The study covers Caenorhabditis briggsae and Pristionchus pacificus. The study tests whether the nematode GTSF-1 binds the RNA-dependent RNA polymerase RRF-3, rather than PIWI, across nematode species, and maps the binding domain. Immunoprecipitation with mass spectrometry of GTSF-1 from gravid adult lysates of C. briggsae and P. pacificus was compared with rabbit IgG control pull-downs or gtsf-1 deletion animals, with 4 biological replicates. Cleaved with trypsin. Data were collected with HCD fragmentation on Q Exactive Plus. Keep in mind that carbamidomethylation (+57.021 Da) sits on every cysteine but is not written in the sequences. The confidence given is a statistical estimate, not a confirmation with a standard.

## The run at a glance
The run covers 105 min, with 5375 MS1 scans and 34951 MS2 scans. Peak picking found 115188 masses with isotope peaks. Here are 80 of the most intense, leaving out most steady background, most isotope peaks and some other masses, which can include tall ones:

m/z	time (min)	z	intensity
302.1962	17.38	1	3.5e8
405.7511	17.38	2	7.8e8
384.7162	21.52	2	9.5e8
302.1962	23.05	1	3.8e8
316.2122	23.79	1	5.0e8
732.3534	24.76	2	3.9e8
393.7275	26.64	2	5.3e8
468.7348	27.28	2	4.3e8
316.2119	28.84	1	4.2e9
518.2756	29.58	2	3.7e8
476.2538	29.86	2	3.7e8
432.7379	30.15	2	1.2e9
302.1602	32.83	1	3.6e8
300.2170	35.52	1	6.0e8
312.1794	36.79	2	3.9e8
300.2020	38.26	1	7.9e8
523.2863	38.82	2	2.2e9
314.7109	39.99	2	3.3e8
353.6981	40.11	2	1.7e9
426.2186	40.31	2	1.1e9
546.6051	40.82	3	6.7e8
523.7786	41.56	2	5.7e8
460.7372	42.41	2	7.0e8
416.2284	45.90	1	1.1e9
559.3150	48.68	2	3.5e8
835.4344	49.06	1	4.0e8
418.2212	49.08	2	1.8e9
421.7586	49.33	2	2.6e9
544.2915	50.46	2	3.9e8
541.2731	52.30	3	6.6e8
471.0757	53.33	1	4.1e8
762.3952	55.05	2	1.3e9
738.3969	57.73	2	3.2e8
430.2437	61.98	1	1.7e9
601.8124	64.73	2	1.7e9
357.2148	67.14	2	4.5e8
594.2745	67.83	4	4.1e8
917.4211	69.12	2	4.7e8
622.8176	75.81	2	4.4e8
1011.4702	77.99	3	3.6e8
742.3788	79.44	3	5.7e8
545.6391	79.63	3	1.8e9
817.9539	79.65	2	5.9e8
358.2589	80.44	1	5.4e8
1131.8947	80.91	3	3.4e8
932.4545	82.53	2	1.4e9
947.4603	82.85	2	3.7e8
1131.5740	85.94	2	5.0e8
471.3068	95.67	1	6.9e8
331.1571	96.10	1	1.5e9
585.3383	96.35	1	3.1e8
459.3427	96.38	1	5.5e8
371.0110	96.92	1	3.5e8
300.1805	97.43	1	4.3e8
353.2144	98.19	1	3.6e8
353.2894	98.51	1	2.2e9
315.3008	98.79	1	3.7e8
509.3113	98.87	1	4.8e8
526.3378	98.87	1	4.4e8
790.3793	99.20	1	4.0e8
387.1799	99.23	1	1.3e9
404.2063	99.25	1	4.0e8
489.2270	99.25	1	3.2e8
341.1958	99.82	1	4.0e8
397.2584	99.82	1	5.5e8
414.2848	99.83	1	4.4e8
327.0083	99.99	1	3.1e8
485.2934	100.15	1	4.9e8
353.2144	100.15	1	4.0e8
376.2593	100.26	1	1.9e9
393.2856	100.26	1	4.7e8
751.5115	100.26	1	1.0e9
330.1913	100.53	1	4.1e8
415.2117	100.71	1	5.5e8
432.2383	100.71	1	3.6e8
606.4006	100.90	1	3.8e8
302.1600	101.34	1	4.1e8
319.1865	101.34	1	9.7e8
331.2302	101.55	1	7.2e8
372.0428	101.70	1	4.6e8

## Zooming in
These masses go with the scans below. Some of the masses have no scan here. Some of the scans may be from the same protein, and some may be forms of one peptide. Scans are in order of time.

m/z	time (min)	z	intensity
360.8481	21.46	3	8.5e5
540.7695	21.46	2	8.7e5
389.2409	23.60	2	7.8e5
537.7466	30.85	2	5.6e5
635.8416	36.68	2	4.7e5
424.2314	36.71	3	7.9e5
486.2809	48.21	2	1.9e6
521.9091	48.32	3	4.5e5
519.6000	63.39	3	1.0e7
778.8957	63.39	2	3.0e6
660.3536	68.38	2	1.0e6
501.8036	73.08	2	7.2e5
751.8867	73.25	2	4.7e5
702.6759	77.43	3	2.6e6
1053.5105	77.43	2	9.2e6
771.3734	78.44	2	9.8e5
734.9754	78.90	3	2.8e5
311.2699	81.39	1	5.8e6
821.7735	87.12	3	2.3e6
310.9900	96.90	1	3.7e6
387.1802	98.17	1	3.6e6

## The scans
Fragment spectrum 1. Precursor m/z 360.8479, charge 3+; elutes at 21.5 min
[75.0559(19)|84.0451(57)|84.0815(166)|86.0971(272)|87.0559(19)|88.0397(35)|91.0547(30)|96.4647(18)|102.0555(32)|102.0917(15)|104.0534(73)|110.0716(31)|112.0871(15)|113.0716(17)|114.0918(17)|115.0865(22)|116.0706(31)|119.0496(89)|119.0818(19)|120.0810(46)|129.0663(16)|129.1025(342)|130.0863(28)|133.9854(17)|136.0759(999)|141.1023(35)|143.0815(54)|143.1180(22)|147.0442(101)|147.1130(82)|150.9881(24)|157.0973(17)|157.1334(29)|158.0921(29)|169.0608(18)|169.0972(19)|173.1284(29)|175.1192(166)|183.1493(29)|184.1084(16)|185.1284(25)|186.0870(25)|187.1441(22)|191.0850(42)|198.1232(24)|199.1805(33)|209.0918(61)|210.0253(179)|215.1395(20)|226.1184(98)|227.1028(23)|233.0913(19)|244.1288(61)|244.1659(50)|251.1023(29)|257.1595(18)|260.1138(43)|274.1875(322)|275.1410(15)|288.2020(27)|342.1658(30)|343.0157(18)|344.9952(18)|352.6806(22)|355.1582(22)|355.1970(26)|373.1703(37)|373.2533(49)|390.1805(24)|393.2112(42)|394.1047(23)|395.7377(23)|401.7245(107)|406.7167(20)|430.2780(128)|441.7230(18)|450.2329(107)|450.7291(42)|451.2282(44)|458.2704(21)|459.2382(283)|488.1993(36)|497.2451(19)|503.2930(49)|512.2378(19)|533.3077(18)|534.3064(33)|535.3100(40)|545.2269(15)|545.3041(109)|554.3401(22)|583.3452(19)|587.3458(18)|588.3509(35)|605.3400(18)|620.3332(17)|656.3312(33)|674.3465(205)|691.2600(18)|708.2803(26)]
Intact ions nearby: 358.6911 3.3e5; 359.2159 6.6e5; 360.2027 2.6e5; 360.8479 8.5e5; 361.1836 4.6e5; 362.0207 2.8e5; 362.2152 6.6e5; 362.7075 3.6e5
Call: YDKEDGVVR
Posterior probability: 99%
From: Nid-1 (WBGene00091438, A0A2A6C9R9, Pristionchus pacificus)
Peak labels:
ion	m/z
y1	175.1192
y2	274.1875
y3	373.2533
y4	430.2780
y5	545.3041
y6	674.3465
y7++	401.7245
y8++	459.2382
b6	708.2803
y1-NH3	158.0921
y2-NH3	257.1595
y6-H2O	656.3312
y7-NH3++	393.2112
y8-H2O++	450.2329
y8-NH3++	450.7291
b6-NH3	691.2600
a2	251.1023
GV-CO internal	129.1025
GV internal	157.0973
DK internal	244.1288
DKE-H2O internal	355.1582
DKE internal	373.1703
DKED internal	488.1993
imm(E-H2O)	84.0451
imm(K-NH3)	84.0815
imm(D)	88.0397
imm(E)	102.0555
imm(R-NH3)	112.0871
imm(Y)	136.0759
y8-NH3++ isotope	451.2282

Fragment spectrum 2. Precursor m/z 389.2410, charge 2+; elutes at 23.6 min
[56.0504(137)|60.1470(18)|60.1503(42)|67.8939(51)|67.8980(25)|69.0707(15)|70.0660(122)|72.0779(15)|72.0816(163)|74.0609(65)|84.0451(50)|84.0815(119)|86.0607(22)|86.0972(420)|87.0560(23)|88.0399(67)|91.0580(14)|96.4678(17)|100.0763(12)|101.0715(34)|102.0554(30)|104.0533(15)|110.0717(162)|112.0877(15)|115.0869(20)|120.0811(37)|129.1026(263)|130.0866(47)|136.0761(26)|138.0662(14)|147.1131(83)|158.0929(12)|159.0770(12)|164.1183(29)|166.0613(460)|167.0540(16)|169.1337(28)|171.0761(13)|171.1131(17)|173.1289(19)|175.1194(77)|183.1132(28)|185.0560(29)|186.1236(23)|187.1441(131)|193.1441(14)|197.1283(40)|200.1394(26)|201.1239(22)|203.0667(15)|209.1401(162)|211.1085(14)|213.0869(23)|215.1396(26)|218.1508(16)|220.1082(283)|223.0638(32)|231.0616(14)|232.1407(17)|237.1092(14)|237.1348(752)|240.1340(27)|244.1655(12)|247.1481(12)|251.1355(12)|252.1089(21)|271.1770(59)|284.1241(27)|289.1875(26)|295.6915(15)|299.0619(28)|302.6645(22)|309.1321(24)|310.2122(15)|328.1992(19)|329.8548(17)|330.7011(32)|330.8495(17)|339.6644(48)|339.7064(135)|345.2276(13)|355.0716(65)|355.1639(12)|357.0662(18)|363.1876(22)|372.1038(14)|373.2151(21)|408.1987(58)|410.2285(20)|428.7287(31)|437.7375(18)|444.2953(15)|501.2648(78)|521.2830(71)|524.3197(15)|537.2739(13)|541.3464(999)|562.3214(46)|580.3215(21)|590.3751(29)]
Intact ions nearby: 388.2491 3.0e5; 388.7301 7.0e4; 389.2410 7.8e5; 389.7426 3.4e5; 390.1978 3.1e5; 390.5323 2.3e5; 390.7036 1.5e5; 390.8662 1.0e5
Call: VHPVIGR
Posterior probability: 90%
From: Nid-1 (WBGene00091438, A0A2A6C9R9, Pristionchus pacificus)
Peak labels:
ion	m/z
y1	175.1194
y2	232.1407
y3	345.2276
y4	444.2953
y5	541.3464
y5++	271.1770
y6++	339.7064
b2	237.1348
y1-NH3	158.0929
y3-NH3	328.1992
y5-NH3	524.3197
a2	209.1401
PV-CO internal	169.1337
IG internal	171.1131
PV internal	197.1283
PVI internal	310.2122
imm(P)	70.0660
imm(V)	72.0816
imm(L/I)	86.0972
imm(H)	110.0717
imm(R-NH3)	112.0877
Probably mixed in: NHGVIM[+15.9949]PDAAK, charge 3, m/z 390.20; its peaks: y1 147.1131, y2 218.1508, b2 252.1089, y3 289.1875, b3 309.1321, b4 408.1987, y5 501.2648, b5 521.2830

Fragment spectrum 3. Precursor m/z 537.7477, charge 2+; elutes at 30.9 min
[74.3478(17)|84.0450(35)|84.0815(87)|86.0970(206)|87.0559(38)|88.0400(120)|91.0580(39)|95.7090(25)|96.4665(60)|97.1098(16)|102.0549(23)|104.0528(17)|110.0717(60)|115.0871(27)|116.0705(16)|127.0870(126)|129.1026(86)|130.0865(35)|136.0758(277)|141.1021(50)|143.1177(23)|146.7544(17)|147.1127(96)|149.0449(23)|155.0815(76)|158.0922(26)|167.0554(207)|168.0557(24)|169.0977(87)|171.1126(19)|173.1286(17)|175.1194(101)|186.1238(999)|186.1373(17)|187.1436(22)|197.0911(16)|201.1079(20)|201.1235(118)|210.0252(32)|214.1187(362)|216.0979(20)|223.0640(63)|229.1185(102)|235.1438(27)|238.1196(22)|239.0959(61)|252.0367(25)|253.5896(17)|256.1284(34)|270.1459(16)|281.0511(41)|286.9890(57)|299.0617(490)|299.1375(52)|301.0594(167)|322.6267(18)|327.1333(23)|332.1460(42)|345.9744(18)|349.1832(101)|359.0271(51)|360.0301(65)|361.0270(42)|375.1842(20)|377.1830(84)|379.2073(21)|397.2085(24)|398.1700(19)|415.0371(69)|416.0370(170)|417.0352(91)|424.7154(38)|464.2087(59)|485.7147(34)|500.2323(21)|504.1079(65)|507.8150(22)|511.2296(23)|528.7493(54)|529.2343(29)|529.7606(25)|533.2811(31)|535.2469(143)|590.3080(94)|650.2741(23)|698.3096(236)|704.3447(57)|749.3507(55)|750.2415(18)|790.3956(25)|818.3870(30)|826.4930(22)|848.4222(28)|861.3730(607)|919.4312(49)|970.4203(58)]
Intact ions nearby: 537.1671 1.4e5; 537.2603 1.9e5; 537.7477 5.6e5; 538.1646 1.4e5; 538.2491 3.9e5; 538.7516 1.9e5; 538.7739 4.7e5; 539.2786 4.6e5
Call: NVYYADSSR
Posterior probability: 99%
From: Nid-1 (WBGene00091438, A0A2A6C9R9, Pristionchus pacificus)
Peak labels:
ion	m/z
y1	175.1194
y3	349.1832
y4	464.2087
y5	535.2469
y6	698.3096
y7	861.3730
b2	214.1187
b3	377.1830
y1-NH3	158.0922
b2-NH3	197.0911
a1	87.0559
a2	186.1238
p-NH3++	529.2343
YY-CO internal	299.1375
YY internal	327.1333
YYA internal	398.1700
imm(D)	88.0400
imm(Y)	136.0758

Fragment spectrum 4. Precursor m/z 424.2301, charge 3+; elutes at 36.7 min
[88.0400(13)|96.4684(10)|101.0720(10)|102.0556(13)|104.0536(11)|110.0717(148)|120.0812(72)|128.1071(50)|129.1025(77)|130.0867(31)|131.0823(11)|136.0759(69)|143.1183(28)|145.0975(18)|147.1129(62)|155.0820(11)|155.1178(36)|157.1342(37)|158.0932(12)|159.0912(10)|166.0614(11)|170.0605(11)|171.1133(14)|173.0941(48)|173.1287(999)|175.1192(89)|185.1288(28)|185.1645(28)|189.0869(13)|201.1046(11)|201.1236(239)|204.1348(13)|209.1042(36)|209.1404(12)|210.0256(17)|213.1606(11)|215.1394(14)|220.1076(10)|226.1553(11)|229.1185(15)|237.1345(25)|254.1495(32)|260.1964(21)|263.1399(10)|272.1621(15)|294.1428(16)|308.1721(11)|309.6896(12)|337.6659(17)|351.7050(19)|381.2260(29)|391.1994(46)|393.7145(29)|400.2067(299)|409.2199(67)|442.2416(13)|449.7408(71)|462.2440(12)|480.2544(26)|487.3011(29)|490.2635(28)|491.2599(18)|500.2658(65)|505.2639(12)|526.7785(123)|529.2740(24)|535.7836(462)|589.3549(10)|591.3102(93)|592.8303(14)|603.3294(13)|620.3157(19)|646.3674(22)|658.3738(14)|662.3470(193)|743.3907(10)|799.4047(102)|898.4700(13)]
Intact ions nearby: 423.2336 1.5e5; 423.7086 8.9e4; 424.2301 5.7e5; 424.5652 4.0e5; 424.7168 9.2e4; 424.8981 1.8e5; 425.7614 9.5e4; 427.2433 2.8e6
Call: SLATVHATVSER
Posterior probability: 99%
From: Nid-1 (WBGene00091438, A0A2A6C9R9, Pristionchus pacificus)
Peak labels:
ion	m/z
y1	175.1192
y4	490.2635
y5	591.3102
y6	662.3470
y7	799.4047
y7++	400.2067
y8	898.4700
y8++	449.7408
y9++	500.2658
y10++	535.7836
b2	201.1236
b3	272.1621
y1-NH3	158.0932
y9-H2O++	491.2599
y10-H2O++	526.7785
b3-H2O	254.1495
a2	173.1287
AT-CO internal	145.0975
AT-H2O internal	155.0820
LA-CO internal	157.1342
AT internal	173.0941
LA internal	185.1288
HA internal	209.1042
VH-CO internal	209.1404
VH internal	237.1345
VHA internal	308.1721
ATVH internal	409.2199
imm(E)	102.0556
imm(H)	110.0717

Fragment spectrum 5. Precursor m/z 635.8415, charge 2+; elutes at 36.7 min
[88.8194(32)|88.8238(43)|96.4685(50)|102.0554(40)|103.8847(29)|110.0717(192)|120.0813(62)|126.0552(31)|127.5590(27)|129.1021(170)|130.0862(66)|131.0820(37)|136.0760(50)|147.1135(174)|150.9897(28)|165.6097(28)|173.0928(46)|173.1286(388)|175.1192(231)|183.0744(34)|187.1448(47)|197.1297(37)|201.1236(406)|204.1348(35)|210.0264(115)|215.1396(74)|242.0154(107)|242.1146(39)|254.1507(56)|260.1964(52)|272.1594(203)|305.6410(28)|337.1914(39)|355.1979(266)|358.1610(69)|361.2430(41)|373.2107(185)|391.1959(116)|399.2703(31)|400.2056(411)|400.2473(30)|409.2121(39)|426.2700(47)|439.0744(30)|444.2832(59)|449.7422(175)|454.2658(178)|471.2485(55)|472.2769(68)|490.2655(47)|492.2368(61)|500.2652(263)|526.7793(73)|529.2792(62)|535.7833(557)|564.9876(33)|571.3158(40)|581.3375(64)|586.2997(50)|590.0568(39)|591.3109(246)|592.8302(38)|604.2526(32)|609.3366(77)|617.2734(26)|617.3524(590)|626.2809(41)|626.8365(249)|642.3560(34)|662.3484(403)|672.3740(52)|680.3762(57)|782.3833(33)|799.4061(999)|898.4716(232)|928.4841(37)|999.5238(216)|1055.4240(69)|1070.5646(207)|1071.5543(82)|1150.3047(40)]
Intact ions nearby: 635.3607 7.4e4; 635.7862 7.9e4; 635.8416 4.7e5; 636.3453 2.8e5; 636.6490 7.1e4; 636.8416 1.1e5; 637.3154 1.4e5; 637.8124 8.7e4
The same neutral mass as scan 4, in a different charge state and at about the same time. Shared peaks include scan 4's y5, y6, y7, y7++, y8, y8++, y9++ and y10++.
Call: SLATVHATVSER
Posterior probability: 99%
From: Nid-1 (WBGene00091438, A0A2A6C9R9, Pristionchus pacificus)
Peak labels:
ion	m/z
y1	175.1192
y3	391.1959
y4	490.2655
y5	591.3109
y6	662.3484
y7	799.4061
y7++	400.2056
y8	898.4716
y8++	449.7422
y9	999.5238
y9++	500.2652
y10	1070.5646
y10++	535.7833
b2	201.1236
b3	272.1594
b4	373.2107
b5	472.2769
b6	609.3366
b7	680.3762
y7-NH3	782.3833
y10-H2O++	526.7793
b3-H2O	254.1507
b4-H2O	355.1979
b5-H2O	454.2658
a2	173.1286
a5	444.2832
a6	581.3375
p-H2O++	626.8365
AT internal	173.0928
imm(E)	102.0554
imm(H)	110.0717

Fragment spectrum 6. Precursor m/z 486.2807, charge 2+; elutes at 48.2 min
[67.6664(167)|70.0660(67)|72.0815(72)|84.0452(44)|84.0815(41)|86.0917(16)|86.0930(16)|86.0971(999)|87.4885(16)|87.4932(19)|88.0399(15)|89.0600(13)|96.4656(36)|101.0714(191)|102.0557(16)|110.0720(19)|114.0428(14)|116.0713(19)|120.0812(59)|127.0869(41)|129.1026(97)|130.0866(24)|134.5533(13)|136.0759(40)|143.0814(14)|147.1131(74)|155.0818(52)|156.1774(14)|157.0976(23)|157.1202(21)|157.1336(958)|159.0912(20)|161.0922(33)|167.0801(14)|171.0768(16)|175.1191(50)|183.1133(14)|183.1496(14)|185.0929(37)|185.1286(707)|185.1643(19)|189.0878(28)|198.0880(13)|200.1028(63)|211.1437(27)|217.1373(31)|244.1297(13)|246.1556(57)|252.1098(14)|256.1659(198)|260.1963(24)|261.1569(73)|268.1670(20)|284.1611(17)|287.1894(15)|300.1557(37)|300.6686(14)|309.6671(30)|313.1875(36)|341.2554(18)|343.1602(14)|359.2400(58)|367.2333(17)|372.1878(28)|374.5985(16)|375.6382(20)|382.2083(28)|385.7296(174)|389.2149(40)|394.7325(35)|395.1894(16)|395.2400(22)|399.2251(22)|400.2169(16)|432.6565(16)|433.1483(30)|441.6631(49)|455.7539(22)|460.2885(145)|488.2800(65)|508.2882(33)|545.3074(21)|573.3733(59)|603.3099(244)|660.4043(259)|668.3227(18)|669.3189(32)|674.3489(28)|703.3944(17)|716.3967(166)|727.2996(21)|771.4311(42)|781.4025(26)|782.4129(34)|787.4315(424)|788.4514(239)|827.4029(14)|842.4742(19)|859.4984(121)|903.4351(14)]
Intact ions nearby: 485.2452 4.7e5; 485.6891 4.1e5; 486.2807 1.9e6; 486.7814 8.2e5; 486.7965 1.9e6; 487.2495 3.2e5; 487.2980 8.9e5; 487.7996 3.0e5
Call: ALAIDVQNK
Posterior probability: 98%
From: Nid-1 (WBGene00091438, A0A2A6C9R9, Pristionchus pacificus)
Peak labels:
ion	m/z
y1	147.1131
y2	261.1569
y3	389.2149
y4	488.2800
y5	603.3099
y6	716.3967
y7	787.4315
b2	185.1286
b3	256.1659
y1-H2O	129.1026
y1-NH3	130.0866
y2-NH3	244.1297
y3-NH3	372.1878
a2	157.1336
AID internal	300.1557
DVQ internal	343.1602
AIDV internal	399.2251
imm(V)	72.0815
imm(Q-NH3)	84.0452
imm(K-NH3)	84.0815
imm(L/I)	86.0971
imm(D)	88.0399
imm(Q)	101.0714
Probably mixed in: IAQSITIAR, charge 2, m/z 486.80; its peaks: y1 175.1191, y2 246.1556, b3 313.1875, y3 359.2400, b4 400.2169, y4 460.2885, y5 573.3733, y6 660.4043, y8 859.4984

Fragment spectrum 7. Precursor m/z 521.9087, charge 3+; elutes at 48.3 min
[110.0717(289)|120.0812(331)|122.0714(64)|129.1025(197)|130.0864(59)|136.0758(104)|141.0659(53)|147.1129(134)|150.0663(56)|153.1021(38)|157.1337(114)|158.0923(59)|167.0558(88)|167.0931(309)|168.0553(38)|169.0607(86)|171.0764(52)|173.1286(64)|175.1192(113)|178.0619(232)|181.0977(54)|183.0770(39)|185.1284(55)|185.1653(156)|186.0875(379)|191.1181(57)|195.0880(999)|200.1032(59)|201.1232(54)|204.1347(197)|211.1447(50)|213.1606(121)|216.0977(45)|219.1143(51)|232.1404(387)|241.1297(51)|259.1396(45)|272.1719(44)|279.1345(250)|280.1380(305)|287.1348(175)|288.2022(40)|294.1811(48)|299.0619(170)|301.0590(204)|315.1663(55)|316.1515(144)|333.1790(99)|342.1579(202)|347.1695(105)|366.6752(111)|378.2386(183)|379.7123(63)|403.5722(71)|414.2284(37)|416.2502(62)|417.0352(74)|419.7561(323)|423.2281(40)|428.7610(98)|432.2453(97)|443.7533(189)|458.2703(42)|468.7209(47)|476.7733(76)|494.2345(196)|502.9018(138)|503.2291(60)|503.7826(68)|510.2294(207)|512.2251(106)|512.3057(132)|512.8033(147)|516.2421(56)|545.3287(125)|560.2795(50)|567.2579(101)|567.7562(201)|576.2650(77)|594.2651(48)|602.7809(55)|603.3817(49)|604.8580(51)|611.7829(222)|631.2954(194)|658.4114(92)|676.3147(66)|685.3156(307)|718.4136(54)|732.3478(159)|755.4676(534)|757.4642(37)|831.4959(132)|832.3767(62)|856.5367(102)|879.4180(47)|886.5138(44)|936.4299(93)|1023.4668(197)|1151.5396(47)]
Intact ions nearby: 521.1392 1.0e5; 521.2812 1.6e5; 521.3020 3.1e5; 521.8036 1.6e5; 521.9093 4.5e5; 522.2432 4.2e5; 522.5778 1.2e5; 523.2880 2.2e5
Call: GHFAQSGFTHFDGR
Posterior probability: 99%
From: Nid-1 (WBGene00091438, A0A2A6C9R9, Pristionchus pacificus)
Peak labels:
ion	m/z
y1	175.1192
y2	232.1404
y3	347.1695
y4	494.2345
y5	631.2954
y5++	316.1515
y6	732.3478
y6++	366.6752
y7	879.4180
y8	936.4299
y8++	468.7209
y9	1023.4668
y10	1151.5396
y10++	576.2650
y11++	611.7829
y13+++	502.9018
b2	195.0880
b3	342.1579
b7	685.3156
b8	832.3767
y1-NH3	158.0923
y9-H2O++	503.2291
y10-H2O++	567.2579
y10-NH3++	567.7562
y11-H2O++	602.7809
y12-H2O++	676.3147
a2	167.0931
FA-CO internal	191.1181
AQ internal	200.1032
QS internal	216.0977
FA internal	219.1143
imm(H)	110.0717
imm(F)	120.0812
Probably mixed in: ANTPILVEGK, charge 2, m/z 521.30; its peaks: y1 147.1129, b2 186.0875, y2 204.1347, b3 287.1348, y3 333.1790, y4 432.2453, y5 545.3287, y6 658.4114, y7 755.4676

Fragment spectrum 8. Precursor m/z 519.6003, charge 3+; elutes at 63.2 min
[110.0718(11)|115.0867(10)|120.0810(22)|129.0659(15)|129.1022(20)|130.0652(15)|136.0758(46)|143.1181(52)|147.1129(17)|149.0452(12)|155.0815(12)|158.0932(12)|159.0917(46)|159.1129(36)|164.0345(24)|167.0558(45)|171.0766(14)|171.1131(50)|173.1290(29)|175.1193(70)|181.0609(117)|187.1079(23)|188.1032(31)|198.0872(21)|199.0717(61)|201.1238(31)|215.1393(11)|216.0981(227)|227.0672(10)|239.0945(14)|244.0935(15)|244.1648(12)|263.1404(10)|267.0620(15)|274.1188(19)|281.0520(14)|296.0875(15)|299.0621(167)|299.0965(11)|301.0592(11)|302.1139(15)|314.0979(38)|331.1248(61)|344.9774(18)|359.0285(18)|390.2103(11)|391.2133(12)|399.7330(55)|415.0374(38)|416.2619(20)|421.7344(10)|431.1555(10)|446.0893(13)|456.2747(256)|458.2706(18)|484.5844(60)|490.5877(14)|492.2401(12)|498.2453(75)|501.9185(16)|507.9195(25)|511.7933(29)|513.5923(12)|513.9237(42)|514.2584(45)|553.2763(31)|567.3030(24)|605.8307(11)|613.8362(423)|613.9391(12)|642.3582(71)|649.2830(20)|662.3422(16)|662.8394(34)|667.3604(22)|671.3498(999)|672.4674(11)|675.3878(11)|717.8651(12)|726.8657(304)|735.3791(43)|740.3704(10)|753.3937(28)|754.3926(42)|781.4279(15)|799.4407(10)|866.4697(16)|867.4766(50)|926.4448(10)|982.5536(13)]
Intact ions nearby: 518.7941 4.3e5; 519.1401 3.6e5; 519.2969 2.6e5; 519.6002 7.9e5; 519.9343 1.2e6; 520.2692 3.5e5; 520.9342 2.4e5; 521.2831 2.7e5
Call: SQDWEIRPEQIR
Posterior probability: 99%
From: Uncharacterized protein (WBGene00277695, A0A2A6BJQ7, Pristionchus pacificus)
Peak labels:
ion	m/z
y1	175.1193
y3	416.2619
y5	642.3582
y6++	399.7330
y7++	456.2747
y9++	613.8362
y10++	671.3498
y11++	735.3791
y11+++	490.5877
b2	216.0981
b3	331.1248
y1-NH3	158.0932
y6-NH3	781.4279
y8-H2O++	511.7933
y10-H2O++	662.3422
y10-NH3++	662.8394
y11-NH3++	726.8657
b2-H2O	198.0872
b2-NH3	199.0717
b3-NH3	314.0979
a2	188.1032
p-H2O+++	513.5923
p-NH3+++	513.9237
QD internal	244.0935
DW-CO internal	274.1188
DW internal	302.1139
DWE internal	431.1555
imm(W)	159.0917
p-NH3+++ isotope	514.2584

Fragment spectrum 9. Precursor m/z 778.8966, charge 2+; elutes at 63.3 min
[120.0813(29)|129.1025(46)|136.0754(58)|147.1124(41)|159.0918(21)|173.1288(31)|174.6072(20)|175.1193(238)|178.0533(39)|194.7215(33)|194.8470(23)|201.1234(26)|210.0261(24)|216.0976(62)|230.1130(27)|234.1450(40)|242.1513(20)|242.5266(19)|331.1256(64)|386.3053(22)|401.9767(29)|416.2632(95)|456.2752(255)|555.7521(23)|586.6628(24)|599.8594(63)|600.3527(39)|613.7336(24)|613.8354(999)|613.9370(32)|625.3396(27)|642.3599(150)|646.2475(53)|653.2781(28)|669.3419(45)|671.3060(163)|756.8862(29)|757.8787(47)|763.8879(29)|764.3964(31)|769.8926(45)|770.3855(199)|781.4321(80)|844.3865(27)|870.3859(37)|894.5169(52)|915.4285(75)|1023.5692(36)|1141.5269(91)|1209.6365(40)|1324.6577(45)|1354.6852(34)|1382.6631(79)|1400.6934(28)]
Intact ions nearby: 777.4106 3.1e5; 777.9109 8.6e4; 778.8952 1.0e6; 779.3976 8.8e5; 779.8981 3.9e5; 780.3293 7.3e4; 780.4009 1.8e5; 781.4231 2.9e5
Same neutral mass as scan 8, at another charge and at about the same time. The peaks in common include scan 8's b2, b3, y1, y3, y5, y7++ and y9++.
Call: SQDWEIRPEQIR
Posterior probability: 99%
From: Uncharacterized protein (WBGene00277695, A0A2A6BJQ7, Pristionchus pacificus)
Peak labels:
ion	m/z
y1	175.1193
y3	416.2632
y5	642.3599
y7++	456.2752
y9++	613.8354
b2	216.0976
b3	331.1256
b5	646.2475
b7	915.4285
b9	1141.5269
b11	1382.6631
y6-NH3	781.4321
y7-NH3	894.5169
y8-NH3	1023.5692
y9-NH3	1209.6365
y10-NH3	1324.6577
a11	1354.6852
p-H2O++	769.8926
p-NH3++	770.3855
QI internal	242.1513
imm(W)	159.0918

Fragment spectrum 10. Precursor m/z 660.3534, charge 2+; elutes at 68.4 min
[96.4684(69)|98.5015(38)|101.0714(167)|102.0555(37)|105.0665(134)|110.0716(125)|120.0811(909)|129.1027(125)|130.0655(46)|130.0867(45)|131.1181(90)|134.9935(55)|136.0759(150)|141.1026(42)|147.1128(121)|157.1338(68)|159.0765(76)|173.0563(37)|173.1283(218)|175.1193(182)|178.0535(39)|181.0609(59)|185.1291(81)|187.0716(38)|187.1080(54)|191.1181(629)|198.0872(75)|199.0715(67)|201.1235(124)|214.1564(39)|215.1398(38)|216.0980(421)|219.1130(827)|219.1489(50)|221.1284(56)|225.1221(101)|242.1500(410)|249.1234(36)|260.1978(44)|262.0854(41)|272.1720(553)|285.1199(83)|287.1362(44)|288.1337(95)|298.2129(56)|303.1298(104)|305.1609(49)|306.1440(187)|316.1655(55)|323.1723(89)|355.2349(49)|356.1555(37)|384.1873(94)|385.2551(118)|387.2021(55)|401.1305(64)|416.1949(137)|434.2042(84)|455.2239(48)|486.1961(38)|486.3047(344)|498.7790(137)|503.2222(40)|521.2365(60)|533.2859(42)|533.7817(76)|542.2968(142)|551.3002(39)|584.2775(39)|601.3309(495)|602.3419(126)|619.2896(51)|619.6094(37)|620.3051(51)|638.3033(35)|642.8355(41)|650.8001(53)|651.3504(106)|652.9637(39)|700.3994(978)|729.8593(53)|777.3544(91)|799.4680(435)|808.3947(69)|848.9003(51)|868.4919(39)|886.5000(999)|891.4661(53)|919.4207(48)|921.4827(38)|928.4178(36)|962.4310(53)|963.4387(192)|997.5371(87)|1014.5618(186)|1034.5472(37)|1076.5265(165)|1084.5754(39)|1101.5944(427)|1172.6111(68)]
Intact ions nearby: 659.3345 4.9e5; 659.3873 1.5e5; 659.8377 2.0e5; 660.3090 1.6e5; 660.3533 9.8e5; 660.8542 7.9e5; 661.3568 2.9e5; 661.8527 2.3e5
Call: FASQSVVDTIPR
Posterior probability: 99%
From: Nid-1 (WBGene00091438, A0A2A6C9R9, Pristionchus pacificus)
Peak labels:
ion	m/z
y1	175.1193
y2	272.1720
y3	385.2551
y4	486.3047
y5	601.3309
y6	700.3994
y7	799.4680
y8	886.5000
y9	1014.5618
y10	1101.5944
y10++	551.3002
b2	219.1130
b3	306.1440
b4	434.2042
b5	521.2365
b6	620.3051
y8-H2O	868.4919
y9-NH3	997.5371
y9-H2O++	498.7790
y10-H2O++	542.2968
b3-H2O	288.1337
b4-H2O	416.1949
b5-H2O	503.2222
a2	191.1181
p-H2O++	651.3504
AS internal	159.0765
SV internal	187.1080
SQ-H2O internal	198.0872
TI internal	215.1398
SQ internal	216.0980
SQS-H2O internal	285.1199
ASQ internal	287.1362
SQS internal	303.1298
imm(Q)	101.0714
imm(F)	120.0811

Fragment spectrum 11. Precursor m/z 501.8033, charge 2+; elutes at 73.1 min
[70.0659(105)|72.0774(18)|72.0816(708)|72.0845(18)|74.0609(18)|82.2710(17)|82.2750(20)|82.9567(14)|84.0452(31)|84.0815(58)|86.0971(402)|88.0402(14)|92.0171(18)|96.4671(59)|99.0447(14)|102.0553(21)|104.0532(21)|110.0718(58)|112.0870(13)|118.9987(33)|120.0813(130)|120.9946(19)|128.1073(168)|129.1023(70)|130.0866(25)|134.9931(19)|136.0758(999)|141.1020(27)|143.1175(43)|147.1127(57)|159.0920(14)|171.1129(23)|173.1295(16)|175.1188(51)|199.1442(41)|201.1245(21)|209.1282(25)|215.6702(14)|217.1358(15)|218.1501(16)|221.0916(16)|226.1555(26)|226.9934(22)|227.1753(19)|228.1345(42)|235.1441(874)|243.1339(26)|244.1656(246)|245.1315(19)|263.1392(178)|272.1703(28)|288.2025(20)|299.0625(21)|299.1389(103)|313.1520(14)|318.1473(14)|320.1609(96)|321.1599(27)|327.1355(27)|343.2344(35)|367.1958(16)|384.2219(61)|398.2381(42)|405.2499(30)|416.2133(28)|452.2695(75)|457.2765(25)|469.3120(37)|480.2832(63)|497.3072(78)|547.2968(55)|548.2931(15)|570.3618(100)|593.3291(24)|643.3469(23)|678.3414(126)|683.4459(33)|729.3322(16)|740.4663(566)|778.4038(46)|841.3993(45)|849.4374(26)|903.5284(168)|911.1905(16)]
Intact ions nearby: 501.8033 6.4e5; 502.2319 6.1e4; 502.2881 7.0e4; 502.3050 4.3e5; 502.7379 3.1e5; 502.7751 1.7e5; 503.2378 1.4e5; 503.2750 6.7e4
Call: VYGILNVPK
Posterior probability: 99%
From: Nid-1 (WBGene00091438, A0A2A6C9R9, Pristionchus pacificus)
Peak labels:
ion	m/z
y1	147.1127
y2	244.1656
y3	343.2344
y4	457.2765
y5	570.3618
y6	683.4459
y7	740.4663
y8	903.5284
y8++	452.2695
b2	263.1392
b3	320.1609
y1-H2O	129.1023
y1-NH3	130.0866
y2-H2O	226.1555
b2-H2O	245.1315
b6-NH3	643.3469
a2	235.1441
GI-CO internal	143.1175
GI internal	171.1129
YG internal	221.0916
IL internal	227.1753
LN internal	228.1345
GILN internal	398.2381
imm(P)	70.0659
imm(V)	72.0816
imm(K-NH3)	84.0815
imm(L/I)	86.0971
imm(Y)	136.0758

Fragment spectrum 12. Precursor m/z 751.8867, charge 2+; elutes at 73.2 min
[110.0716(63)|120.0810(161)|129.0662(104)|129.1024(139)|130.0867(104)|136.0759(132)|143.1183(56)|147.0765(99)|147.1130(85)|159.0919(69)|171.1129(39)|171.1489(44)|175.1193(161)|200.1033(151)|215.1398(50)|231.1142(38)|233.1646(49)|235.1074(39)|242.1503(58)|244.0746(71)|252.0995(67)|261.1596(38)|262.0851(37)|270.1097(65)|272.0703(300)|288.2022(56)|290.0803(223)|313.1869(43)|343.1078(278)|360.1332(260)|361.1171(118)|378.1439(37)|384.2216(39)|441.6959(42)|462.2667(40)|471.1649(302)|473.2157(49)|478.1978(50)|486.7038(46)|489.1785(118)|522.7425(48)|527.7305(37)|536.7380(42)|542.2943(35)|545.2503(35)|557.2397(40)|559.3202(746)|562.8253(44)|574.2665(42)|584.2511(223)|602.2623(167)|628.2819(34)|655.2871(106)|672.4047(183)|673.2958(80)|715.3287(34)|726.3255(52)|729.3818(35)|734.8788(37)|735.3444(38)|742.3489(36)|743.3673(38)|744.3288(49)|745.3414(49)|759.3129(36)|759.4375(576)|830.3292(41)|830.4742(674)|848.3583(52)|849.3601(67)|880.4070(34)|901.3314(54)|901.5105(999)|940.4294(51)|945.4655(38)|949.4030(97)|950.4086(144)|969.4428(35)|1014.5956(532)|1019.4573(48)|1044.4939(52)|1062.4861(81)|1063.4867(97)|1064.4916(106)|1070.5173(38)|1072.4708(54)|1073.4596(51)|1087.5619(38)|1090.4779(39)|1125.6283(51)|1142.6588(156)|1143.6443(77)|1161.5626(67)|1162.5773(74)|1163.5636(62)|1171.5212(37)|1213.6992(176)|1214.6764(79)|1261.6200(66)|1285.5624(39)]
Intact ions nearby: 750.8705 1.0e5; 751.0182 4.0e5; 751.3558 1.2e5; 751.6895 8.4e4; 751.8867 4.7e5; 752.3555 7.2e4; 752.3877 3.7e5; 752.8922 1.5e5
Call: ECAQLAASLPSSIR
Posterior probability: 99%
From: Nid-1 (WBGene00091438, A0A2A6C9R9, Pristionchus pacificus)
Peak labels:
ion	m/z
y1	175.1193
y2	288.2022
y4	462.2667
y5	559.3202
y6	672.4047
y7	759.4375
y8	830.4742
y9	901.5105
y10	1014.5956
y11	1142.6588
y12	1213.6992
b2	290.0803
b3	361.1171
b4	489.1785
b5	602.2623
b6	673.2958
b7	744.3288
y5-NH3	542.2943
y11-NH3	1125.6283
y11-H2O++	562.8253
b2-H2O	272.0703
b3-H2O	343.1078
b4-H2O	471.1649
b5-H2O	584.2511
b6-H2O	655.2871
b7-H2O	726.3255
a2	262.0851
a5	574.2665
p-NH3++	743.3673
AQ internal	200.1033
QL internal	242.1503
AQL internal	313.1869
CAQ internal	360.1332
AQLA internal	384.2216
CAQL internal	473.2157

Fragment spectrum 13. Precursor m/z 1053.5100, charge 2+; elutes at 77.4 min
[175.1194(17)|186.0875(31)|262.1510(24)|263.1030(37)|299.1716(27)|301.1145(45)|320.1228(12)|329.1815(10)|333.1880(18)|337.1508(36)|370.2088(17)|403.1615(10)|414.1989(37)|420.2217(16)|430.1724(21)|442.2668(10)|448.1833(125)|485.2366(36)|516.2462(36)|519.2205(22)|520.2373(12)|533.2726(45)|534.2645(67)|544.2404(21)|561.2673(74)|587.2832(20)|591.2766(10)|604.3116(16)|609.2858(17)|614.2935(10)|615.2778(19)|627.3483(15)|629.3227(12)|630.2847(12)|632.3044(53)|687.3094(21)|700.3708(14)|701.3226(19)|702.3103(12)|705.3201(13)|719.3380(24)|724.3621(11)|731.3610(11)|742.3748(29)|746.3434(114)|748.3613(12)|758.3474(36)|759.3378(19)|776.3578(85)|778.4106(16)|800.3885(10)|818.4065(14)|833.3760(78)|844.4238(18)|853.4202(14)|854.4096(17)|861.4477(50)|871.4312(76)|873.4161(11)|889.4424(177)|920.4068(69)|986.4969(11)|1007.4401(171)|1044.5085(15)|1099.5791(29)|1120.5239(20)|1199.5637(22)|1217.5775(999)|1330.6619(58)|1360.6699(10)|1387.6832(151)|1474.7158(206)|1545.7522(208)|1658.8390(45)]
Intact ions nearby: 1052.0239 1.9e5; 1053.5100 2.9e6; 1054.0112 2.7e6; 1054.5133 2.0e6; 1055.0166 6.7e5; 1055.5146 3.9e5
Call: FDGQIASGLPISSSPDNSASR
Posterior probability: 99%
From: Uncharacterized protein (WBGene00277695, A0A2A6BJQ7, Pristionchus pacificus)
Peak labels:
ion	m/z
y1	175.1194
y2	262.1510
y3	333.1880
y4	420.2217
y5	534.2645
y7	746.3434
y8	833.3760
y9	920.4068
y10	1007.4401
y11	1120.5239
y12	1217.5775
y13	1330.6619
y14	1387.6832
y15	1474.7158
y16	1545.7522
y17	1658.8390
b2	263.1030
b3	320.1228
b4	448.1833
b5	561.2673
b6	632.3044
b7	719.3380
b8	776.3578
b9	889.4424
b10	986.4969
b11	1099.5791
b14	1360.6699
y12-H2O	1199.5637
b4-H2O	430.1724
b5-NH3	544.2404
b6-H2O	614.2935
b6-NH3	615.2778
b7-H2O	701.3226
b7-NH3	702.3103
b8-H2O	758.3474
b8-NH3	759.3378
b9-H2O	871.4312
a5	533.2726
a6	604.3116
a8	748.3613
a9	861.4477
p-H2O++	1044.5085
GQ internal	186.0875
GQI internal	299.1716
DGQ internal	301.1145
IASG internal	329.1815
GQIA internal	370.2088
DGQI internal	414.1989

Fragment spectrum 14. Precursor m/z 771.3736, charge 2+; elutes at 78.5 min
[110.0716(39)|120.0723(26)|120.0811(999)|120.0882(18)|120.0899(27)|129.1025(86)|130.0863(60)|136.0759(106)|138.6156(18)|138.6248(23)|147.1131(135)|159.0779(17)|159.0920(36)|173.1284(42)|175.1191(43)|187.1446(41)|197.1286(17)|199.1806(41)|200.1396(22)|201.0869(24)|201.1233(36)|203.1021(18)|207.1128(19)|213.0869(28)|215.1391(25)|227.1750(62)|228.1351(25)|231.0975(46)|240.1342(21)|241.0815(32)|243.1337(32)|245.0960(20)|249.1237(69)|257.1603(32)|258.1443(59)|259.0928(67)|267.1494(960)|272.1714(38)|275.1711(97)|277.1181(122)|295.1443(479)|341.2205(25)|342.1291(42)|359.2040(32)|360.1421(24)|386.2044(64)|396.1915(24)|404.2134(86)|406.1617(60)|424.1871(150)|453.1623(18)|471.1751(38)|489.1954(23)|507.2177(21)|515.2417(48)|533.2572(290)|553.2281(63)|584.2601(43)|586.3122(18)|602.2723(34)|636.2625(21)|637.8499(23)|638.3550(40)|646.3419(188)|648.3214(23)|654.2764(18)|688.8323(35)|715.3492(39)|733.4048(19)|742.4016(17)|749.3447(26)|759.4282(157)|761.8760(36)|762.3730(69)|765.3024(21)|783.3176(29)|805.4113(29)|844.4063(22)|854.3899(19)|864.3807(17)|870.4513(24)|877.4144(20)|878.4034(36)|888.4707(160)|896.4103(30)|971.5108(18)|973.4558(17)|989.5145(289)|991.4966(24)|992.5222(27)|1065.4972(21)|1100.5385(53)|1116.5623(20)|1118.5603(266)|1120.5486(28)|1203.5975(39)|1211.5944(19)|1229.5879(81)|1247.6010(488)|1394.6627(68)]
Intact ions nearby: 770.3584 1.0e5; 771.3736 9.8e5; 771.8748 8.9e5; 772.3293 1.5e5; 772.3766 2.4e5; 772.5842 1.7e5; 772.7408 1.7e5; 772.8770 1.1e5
Call: FFEETELIEEQK
Posterior probability: 99%
From: a variant or close relative of Uncharacterized protein (WBGene00277695, A0A2A6BJQ7, Pristionchus pacificus)
Peak labels:
ion	m/z
y1	147.1131
y2	275.1711
y3	404.2134
y4	533.2572
y5	646.3419
y6	759.4282
y7	888.4707
y8	989.5145
y9	1118.5603
y10	1247.6010
y11	1394.6627
b2	295.1443
b3	424.1871
b4	553.2281
b5	654.2764
b6	783.3176
b7	896.4103
y1-H2O	129.1025
y1-NH3	130.0863
y2-H2O	257.1603
y2-NH3	258.1443
y3-H2O	386.2044
y4-H2O	515.2417
y6-NH3	742.4016
y7-H2O	870.4513
y8-H2O	971.5108
y9-H2O	1100.5385
y10-H2O	1229.5879
y11-H2O++	688.8323
b5-H2O	636.2625
b6-H2O	765.3024
b7-H2O	878.4034
a2	267.1494
a3	396.1915
p-H2O++	762.3730
LI-CO internal	199.1806
ET-CO internal	203.1021
ET-H2O internal	213.0869
EL-CO internal	215.1391
LI internal	227.1750
ET internal	231.0975
EE-H2O internal	241.0815
EL internal	243.1337
FE-CO internal	249.1237
EE internal	259.0928
FE internal	277.1181
EET-H2O internal	342.1291
EET internal	360.1421
FEE internal	406.1617
imm(F)	120.0811

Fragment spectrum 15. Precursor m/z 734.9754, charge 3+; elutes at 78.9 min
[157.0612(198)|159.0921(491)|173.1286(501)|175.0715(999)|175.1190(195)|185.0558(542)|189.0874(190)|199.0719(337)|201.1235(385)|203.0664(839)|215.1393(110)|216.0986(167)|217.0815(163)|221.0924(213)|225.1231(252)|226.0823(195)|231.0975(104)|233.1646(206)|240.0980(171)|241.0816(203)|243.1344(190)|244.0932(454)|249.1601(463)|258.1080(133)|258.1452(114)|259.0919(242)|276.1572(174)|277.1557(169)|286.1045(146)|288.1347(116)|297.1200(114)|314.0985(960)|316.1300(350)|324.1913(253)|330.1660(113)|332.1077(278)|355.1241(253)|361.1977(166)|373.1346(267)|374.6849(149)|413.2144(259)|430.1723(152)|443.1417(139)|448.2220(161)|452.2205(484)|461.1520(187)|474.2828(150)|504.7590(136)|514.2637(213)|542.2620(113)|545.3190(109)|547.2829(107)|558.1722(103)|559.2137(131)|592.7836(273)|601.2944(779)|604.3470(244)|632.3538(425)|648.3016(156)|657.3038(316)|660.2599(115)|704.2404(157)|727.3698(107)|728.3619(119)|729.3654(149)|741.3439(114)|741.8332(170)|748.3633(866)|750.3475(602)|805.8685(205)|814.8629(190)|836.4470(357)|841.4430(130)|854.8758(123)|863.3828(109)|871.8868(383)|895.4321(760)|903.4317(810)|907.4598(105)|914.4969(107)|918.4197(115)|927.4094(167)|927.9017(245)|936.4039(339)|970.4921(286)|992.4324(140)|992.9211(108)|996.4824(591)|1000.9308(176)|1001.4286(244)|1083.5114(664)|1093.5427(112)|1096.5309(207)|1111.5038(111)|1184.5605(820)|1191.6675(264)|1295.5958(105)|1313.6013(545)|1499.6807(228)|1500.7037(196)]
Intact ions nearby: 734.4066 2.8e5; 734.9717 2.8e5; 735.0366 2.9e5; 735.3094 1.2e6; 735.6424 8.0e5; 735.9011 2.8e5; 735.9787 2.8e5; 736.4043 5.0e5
Call: DSEENEWETSTFFSTHEK
Posterior probability: 99%
From: a variant or close relative of Uncharacterized protein (WBGene00277695, A0A2A6BJQ7, Pristionchus pacificus)
Peak labels:
ion	m/z
y2	276.1572
y3	413.2144
y4	514.2637
y5	601.2944
y6	748.3633
y6++	374.6849
y7	895.4321
y7++	448.2220
y8	996.4824
y9	1083.5114
y9++	542.2620
y10	1184.5605
y10++	592.7836
y11	1313.6013
y11++	657.3038
y12	1499.6807
y12++	750.3475
y13++	814.8629
y14++	871.8868
y15++	936.4039
y16++	1000.9308
b2	203.0664
b3	332.1077
b4	461.1520
b6	704.2404
y2-H2O	258.1452
y11-H2O	1295.5958
y11-H2O++	648.3016
y12-H2O++	741.3439
y12-NH3++	741.8332
y13-H2O++	805.8685
y15-H2O++	927.4094
y15-NH3++	927.9017
b2-H2O	185.0558
b3-H2O	314.0985
b4-H2O	443.1417
b5-NH3	558.1722
a2	175.0715
TS internal	189.0874
SE-H2O internal	199.0719
EN-CO internal	216.0986
SE internal	217.0815
EN-H2O internal	226.0823
ET internal	231.0975
EE-H2O internal	241.0816
EN internal	244.0932
EE internal	259.0919
EW-CO internal	288.1347
EW internal	316.1300
EEN-H2O internal	355.1241
EEN internal	373.1346
NEW internal	430.1723
ENEW internal	559.2137
imm(W)	159.0921
y16++ isotope	1001.4286

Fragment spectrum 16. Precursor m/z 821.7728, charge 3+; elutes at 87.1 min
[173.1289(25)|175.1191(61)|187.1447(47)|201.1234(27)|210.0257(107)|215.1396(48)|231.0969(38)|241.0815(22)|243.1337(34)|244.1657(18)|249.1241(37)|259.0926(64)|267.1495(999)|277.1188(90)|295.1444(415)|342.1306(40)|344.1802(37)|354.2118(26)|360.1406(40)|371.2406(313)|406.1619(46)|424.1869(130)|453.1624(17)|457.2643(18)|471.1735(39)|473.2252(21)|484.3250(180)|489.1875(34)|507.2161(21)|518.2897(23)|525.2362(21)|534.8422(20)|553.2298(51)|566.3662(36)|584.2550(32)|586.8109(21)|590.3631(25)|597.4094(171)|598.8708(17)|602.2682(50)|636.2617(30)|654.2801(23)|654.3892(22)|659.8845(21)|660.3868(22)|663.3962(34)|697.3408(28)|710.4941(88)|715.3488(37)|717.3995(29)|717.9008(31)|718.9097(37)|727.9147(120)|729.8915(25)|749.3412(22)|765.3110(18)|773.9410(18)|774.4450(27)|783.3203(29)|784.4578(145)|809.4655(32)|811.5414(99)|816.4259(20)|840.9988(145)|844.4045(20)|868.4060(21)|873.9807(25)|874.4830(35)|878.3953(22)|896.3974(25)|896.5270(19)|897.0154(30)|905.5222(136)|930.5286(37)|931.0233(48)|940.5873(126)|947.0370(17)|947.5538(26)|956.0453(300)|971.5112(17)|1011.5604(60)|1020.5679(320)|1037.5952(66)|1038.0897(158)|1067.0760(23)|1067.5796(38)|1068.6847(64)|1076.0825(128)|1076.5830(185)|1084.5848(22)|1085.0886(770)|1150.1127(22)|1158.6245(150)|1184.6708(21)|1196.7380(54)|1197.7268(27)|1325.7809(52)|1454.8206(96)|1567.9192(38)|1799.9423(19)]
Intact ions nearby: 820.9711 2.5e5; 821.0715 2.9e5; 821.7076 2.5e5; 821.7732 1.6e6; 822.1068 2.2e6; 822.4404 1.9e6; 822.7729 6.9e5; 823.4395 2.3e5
Relative to scan 14, this peptide measures about 921.56 Da heavier. The peaks in common include that scan's b2, b3, b4, b5, b6 and b7. Shifted by that mass: that scan's y1 to 1068.6847 (y9 here), y2 to 1196.7380 (y10 here), y3 to 1325.7809 (y11 here), y4 to 1454.8206 (y12 here), y5 to 1567.9192 (y13 here).
Call: FFEETELIEEQKETLLLPVR
Posterior probability: 99%
From: a variant or close relative of Uncharacterized protein (WBGene00277695, A0A2A6BJQ7, Pristionchus pacificus)
Peak labels:
ion	m/z
y1	175.1191
y3	371.2406
y4	484.3250
y5	597.4094
y6	710.4941
y7	811.5414
y8	940.5873
y9	1068.6847
y9++	534.8422
y10	1196.7380
y10++	598.8708
y11	1325.7809
y11++	663.3962
y12	1454.8206
y12++	727.9147
y13	1567.9192
y13++	784.4578
y14++	840.9988
y15++	905.5222
y16++	956.0453
y17++	1020.5679
y18++	1085.0886
y19++	1158.6245
b2	295.1444
b3	424.1869
b4	553.2298
b5	654.2801
b6	783.3203
b7	896.3974
y3-NH3	354.2118
y10-NH3++	590.3631
y11-H2O++	654.3892
y12-H2O++	718.9097
y15-NH3++	897.0154
y16-H2O++	947.0370
y17-H2O++	1011.5604
y18-H2O++	1076.0825
y18-NH3++	1076.5830
y19-NH3++	1150.1127
b5-H2O	636.2617
b6-H2O	765.3110
b7-H2O	878.3953
b14-H2O++	868.4060
a2	267.1495
a4	525.2362
TL-CO internal	187.1447
TL internal	215.1396
ET internal	231.0969
EE-H2O internal	241.0815
EL internal	243.1337
FE-CO internal	249.1241
EE internal	259.0926
FE internal	277.1188
EET-H2O internal	342.1306
TEL internal	344.1802
EET internal	360.1406
FEE internal	406.1619
TELI internal	457.2643
ETEL internal	473.2252

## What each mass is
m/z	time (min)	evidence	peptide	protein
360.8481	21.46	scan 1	YDKEDGVVR	Nid-1 (A0A2A6C9R9)
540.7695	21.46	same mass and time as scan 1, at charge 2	YDKEDGVVR	Nid-1 (A0A2A6C9R9)
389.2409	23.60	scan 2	VHPVIGR	Nid-1 (A0A2A6C9R9)
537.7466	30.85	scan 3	NVYYADSSR	Nid-1 (A0A2A6C9R9)
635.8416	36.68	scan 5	SLATVHATVSER	Nid-1 (A0A2A6C9R9)
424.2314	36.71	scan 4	SLATVHATVSER	Nid-1 (A0A2A6C9R9)
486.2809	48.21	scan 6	ALAIDVQNK	Nid-1 (A0A2A6C9R9)
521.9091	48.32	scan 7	GHFAQSGFTHFDGR	Nid-1 (A0A2A6C9R9)
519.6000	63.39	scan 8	SQDWEIRPEQIR	Uncharacterized protein (A0A2A6BJQ7)
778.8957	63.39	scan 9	SQDWEIRPEQIR	Uncharacterized protein (A0A2A6BJQ7)
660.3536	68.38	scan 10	FASQSVVDTIPR	Nid-1 (A0A2A6C9R9)
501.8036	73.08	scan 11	VYGILNVPK	Nid-1 (A0A2A6C9R9)
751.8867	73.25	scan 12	ECAQLAASLPSSIR	Nid-1 (A0A2A6C9R9)
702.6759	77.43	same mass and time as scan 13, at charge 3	FDGQIASGLPISSSPDNSASR	Uncharacterized protein (A0A2A6BJQ7)
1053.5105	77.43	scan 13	FDGQIASGLPISSSPDNSASR	Uncharacterized protein (A0A2A6BJQ7)
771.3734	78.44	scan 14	FFEETELIEEQK	a variant or close relative of Uncharacterized protein (A0A2A6BJQ7)
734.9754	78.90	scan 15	DSEENEWETSTFFSTHEK	a variant or close relative of Uncharacterized protein (A0A2A6BJQ7)
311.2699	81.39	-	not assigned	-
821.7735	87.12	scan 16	FFEETELIEEQKETLLLPVR	a variant or close relative of Uncharacterized protein (A0A2A6BJQ7)
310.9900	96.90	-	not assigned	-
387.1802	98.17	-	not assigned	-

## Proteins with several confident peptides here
- Scans 1, 2, 3, 4, 5, 6, 7, 10, 11 and 12: 9 peptides of Nid-1 (WBGene00091438, A0A2A6C9R9, Pristionchus pacificus). These scans cover residues 178-191, 525-536, 554-567, 577-597, 1244-1252, 1278-1286, 1296-1302 and 1407-1415 of its 1456 residues.
- Scans 8, 9, 13, 14, 15 and 16: 5 peptides of Uncharacterized protein (WBGene00277695, A0A2A6BJQ7, Pristionchus pacificus) or of its close relatives.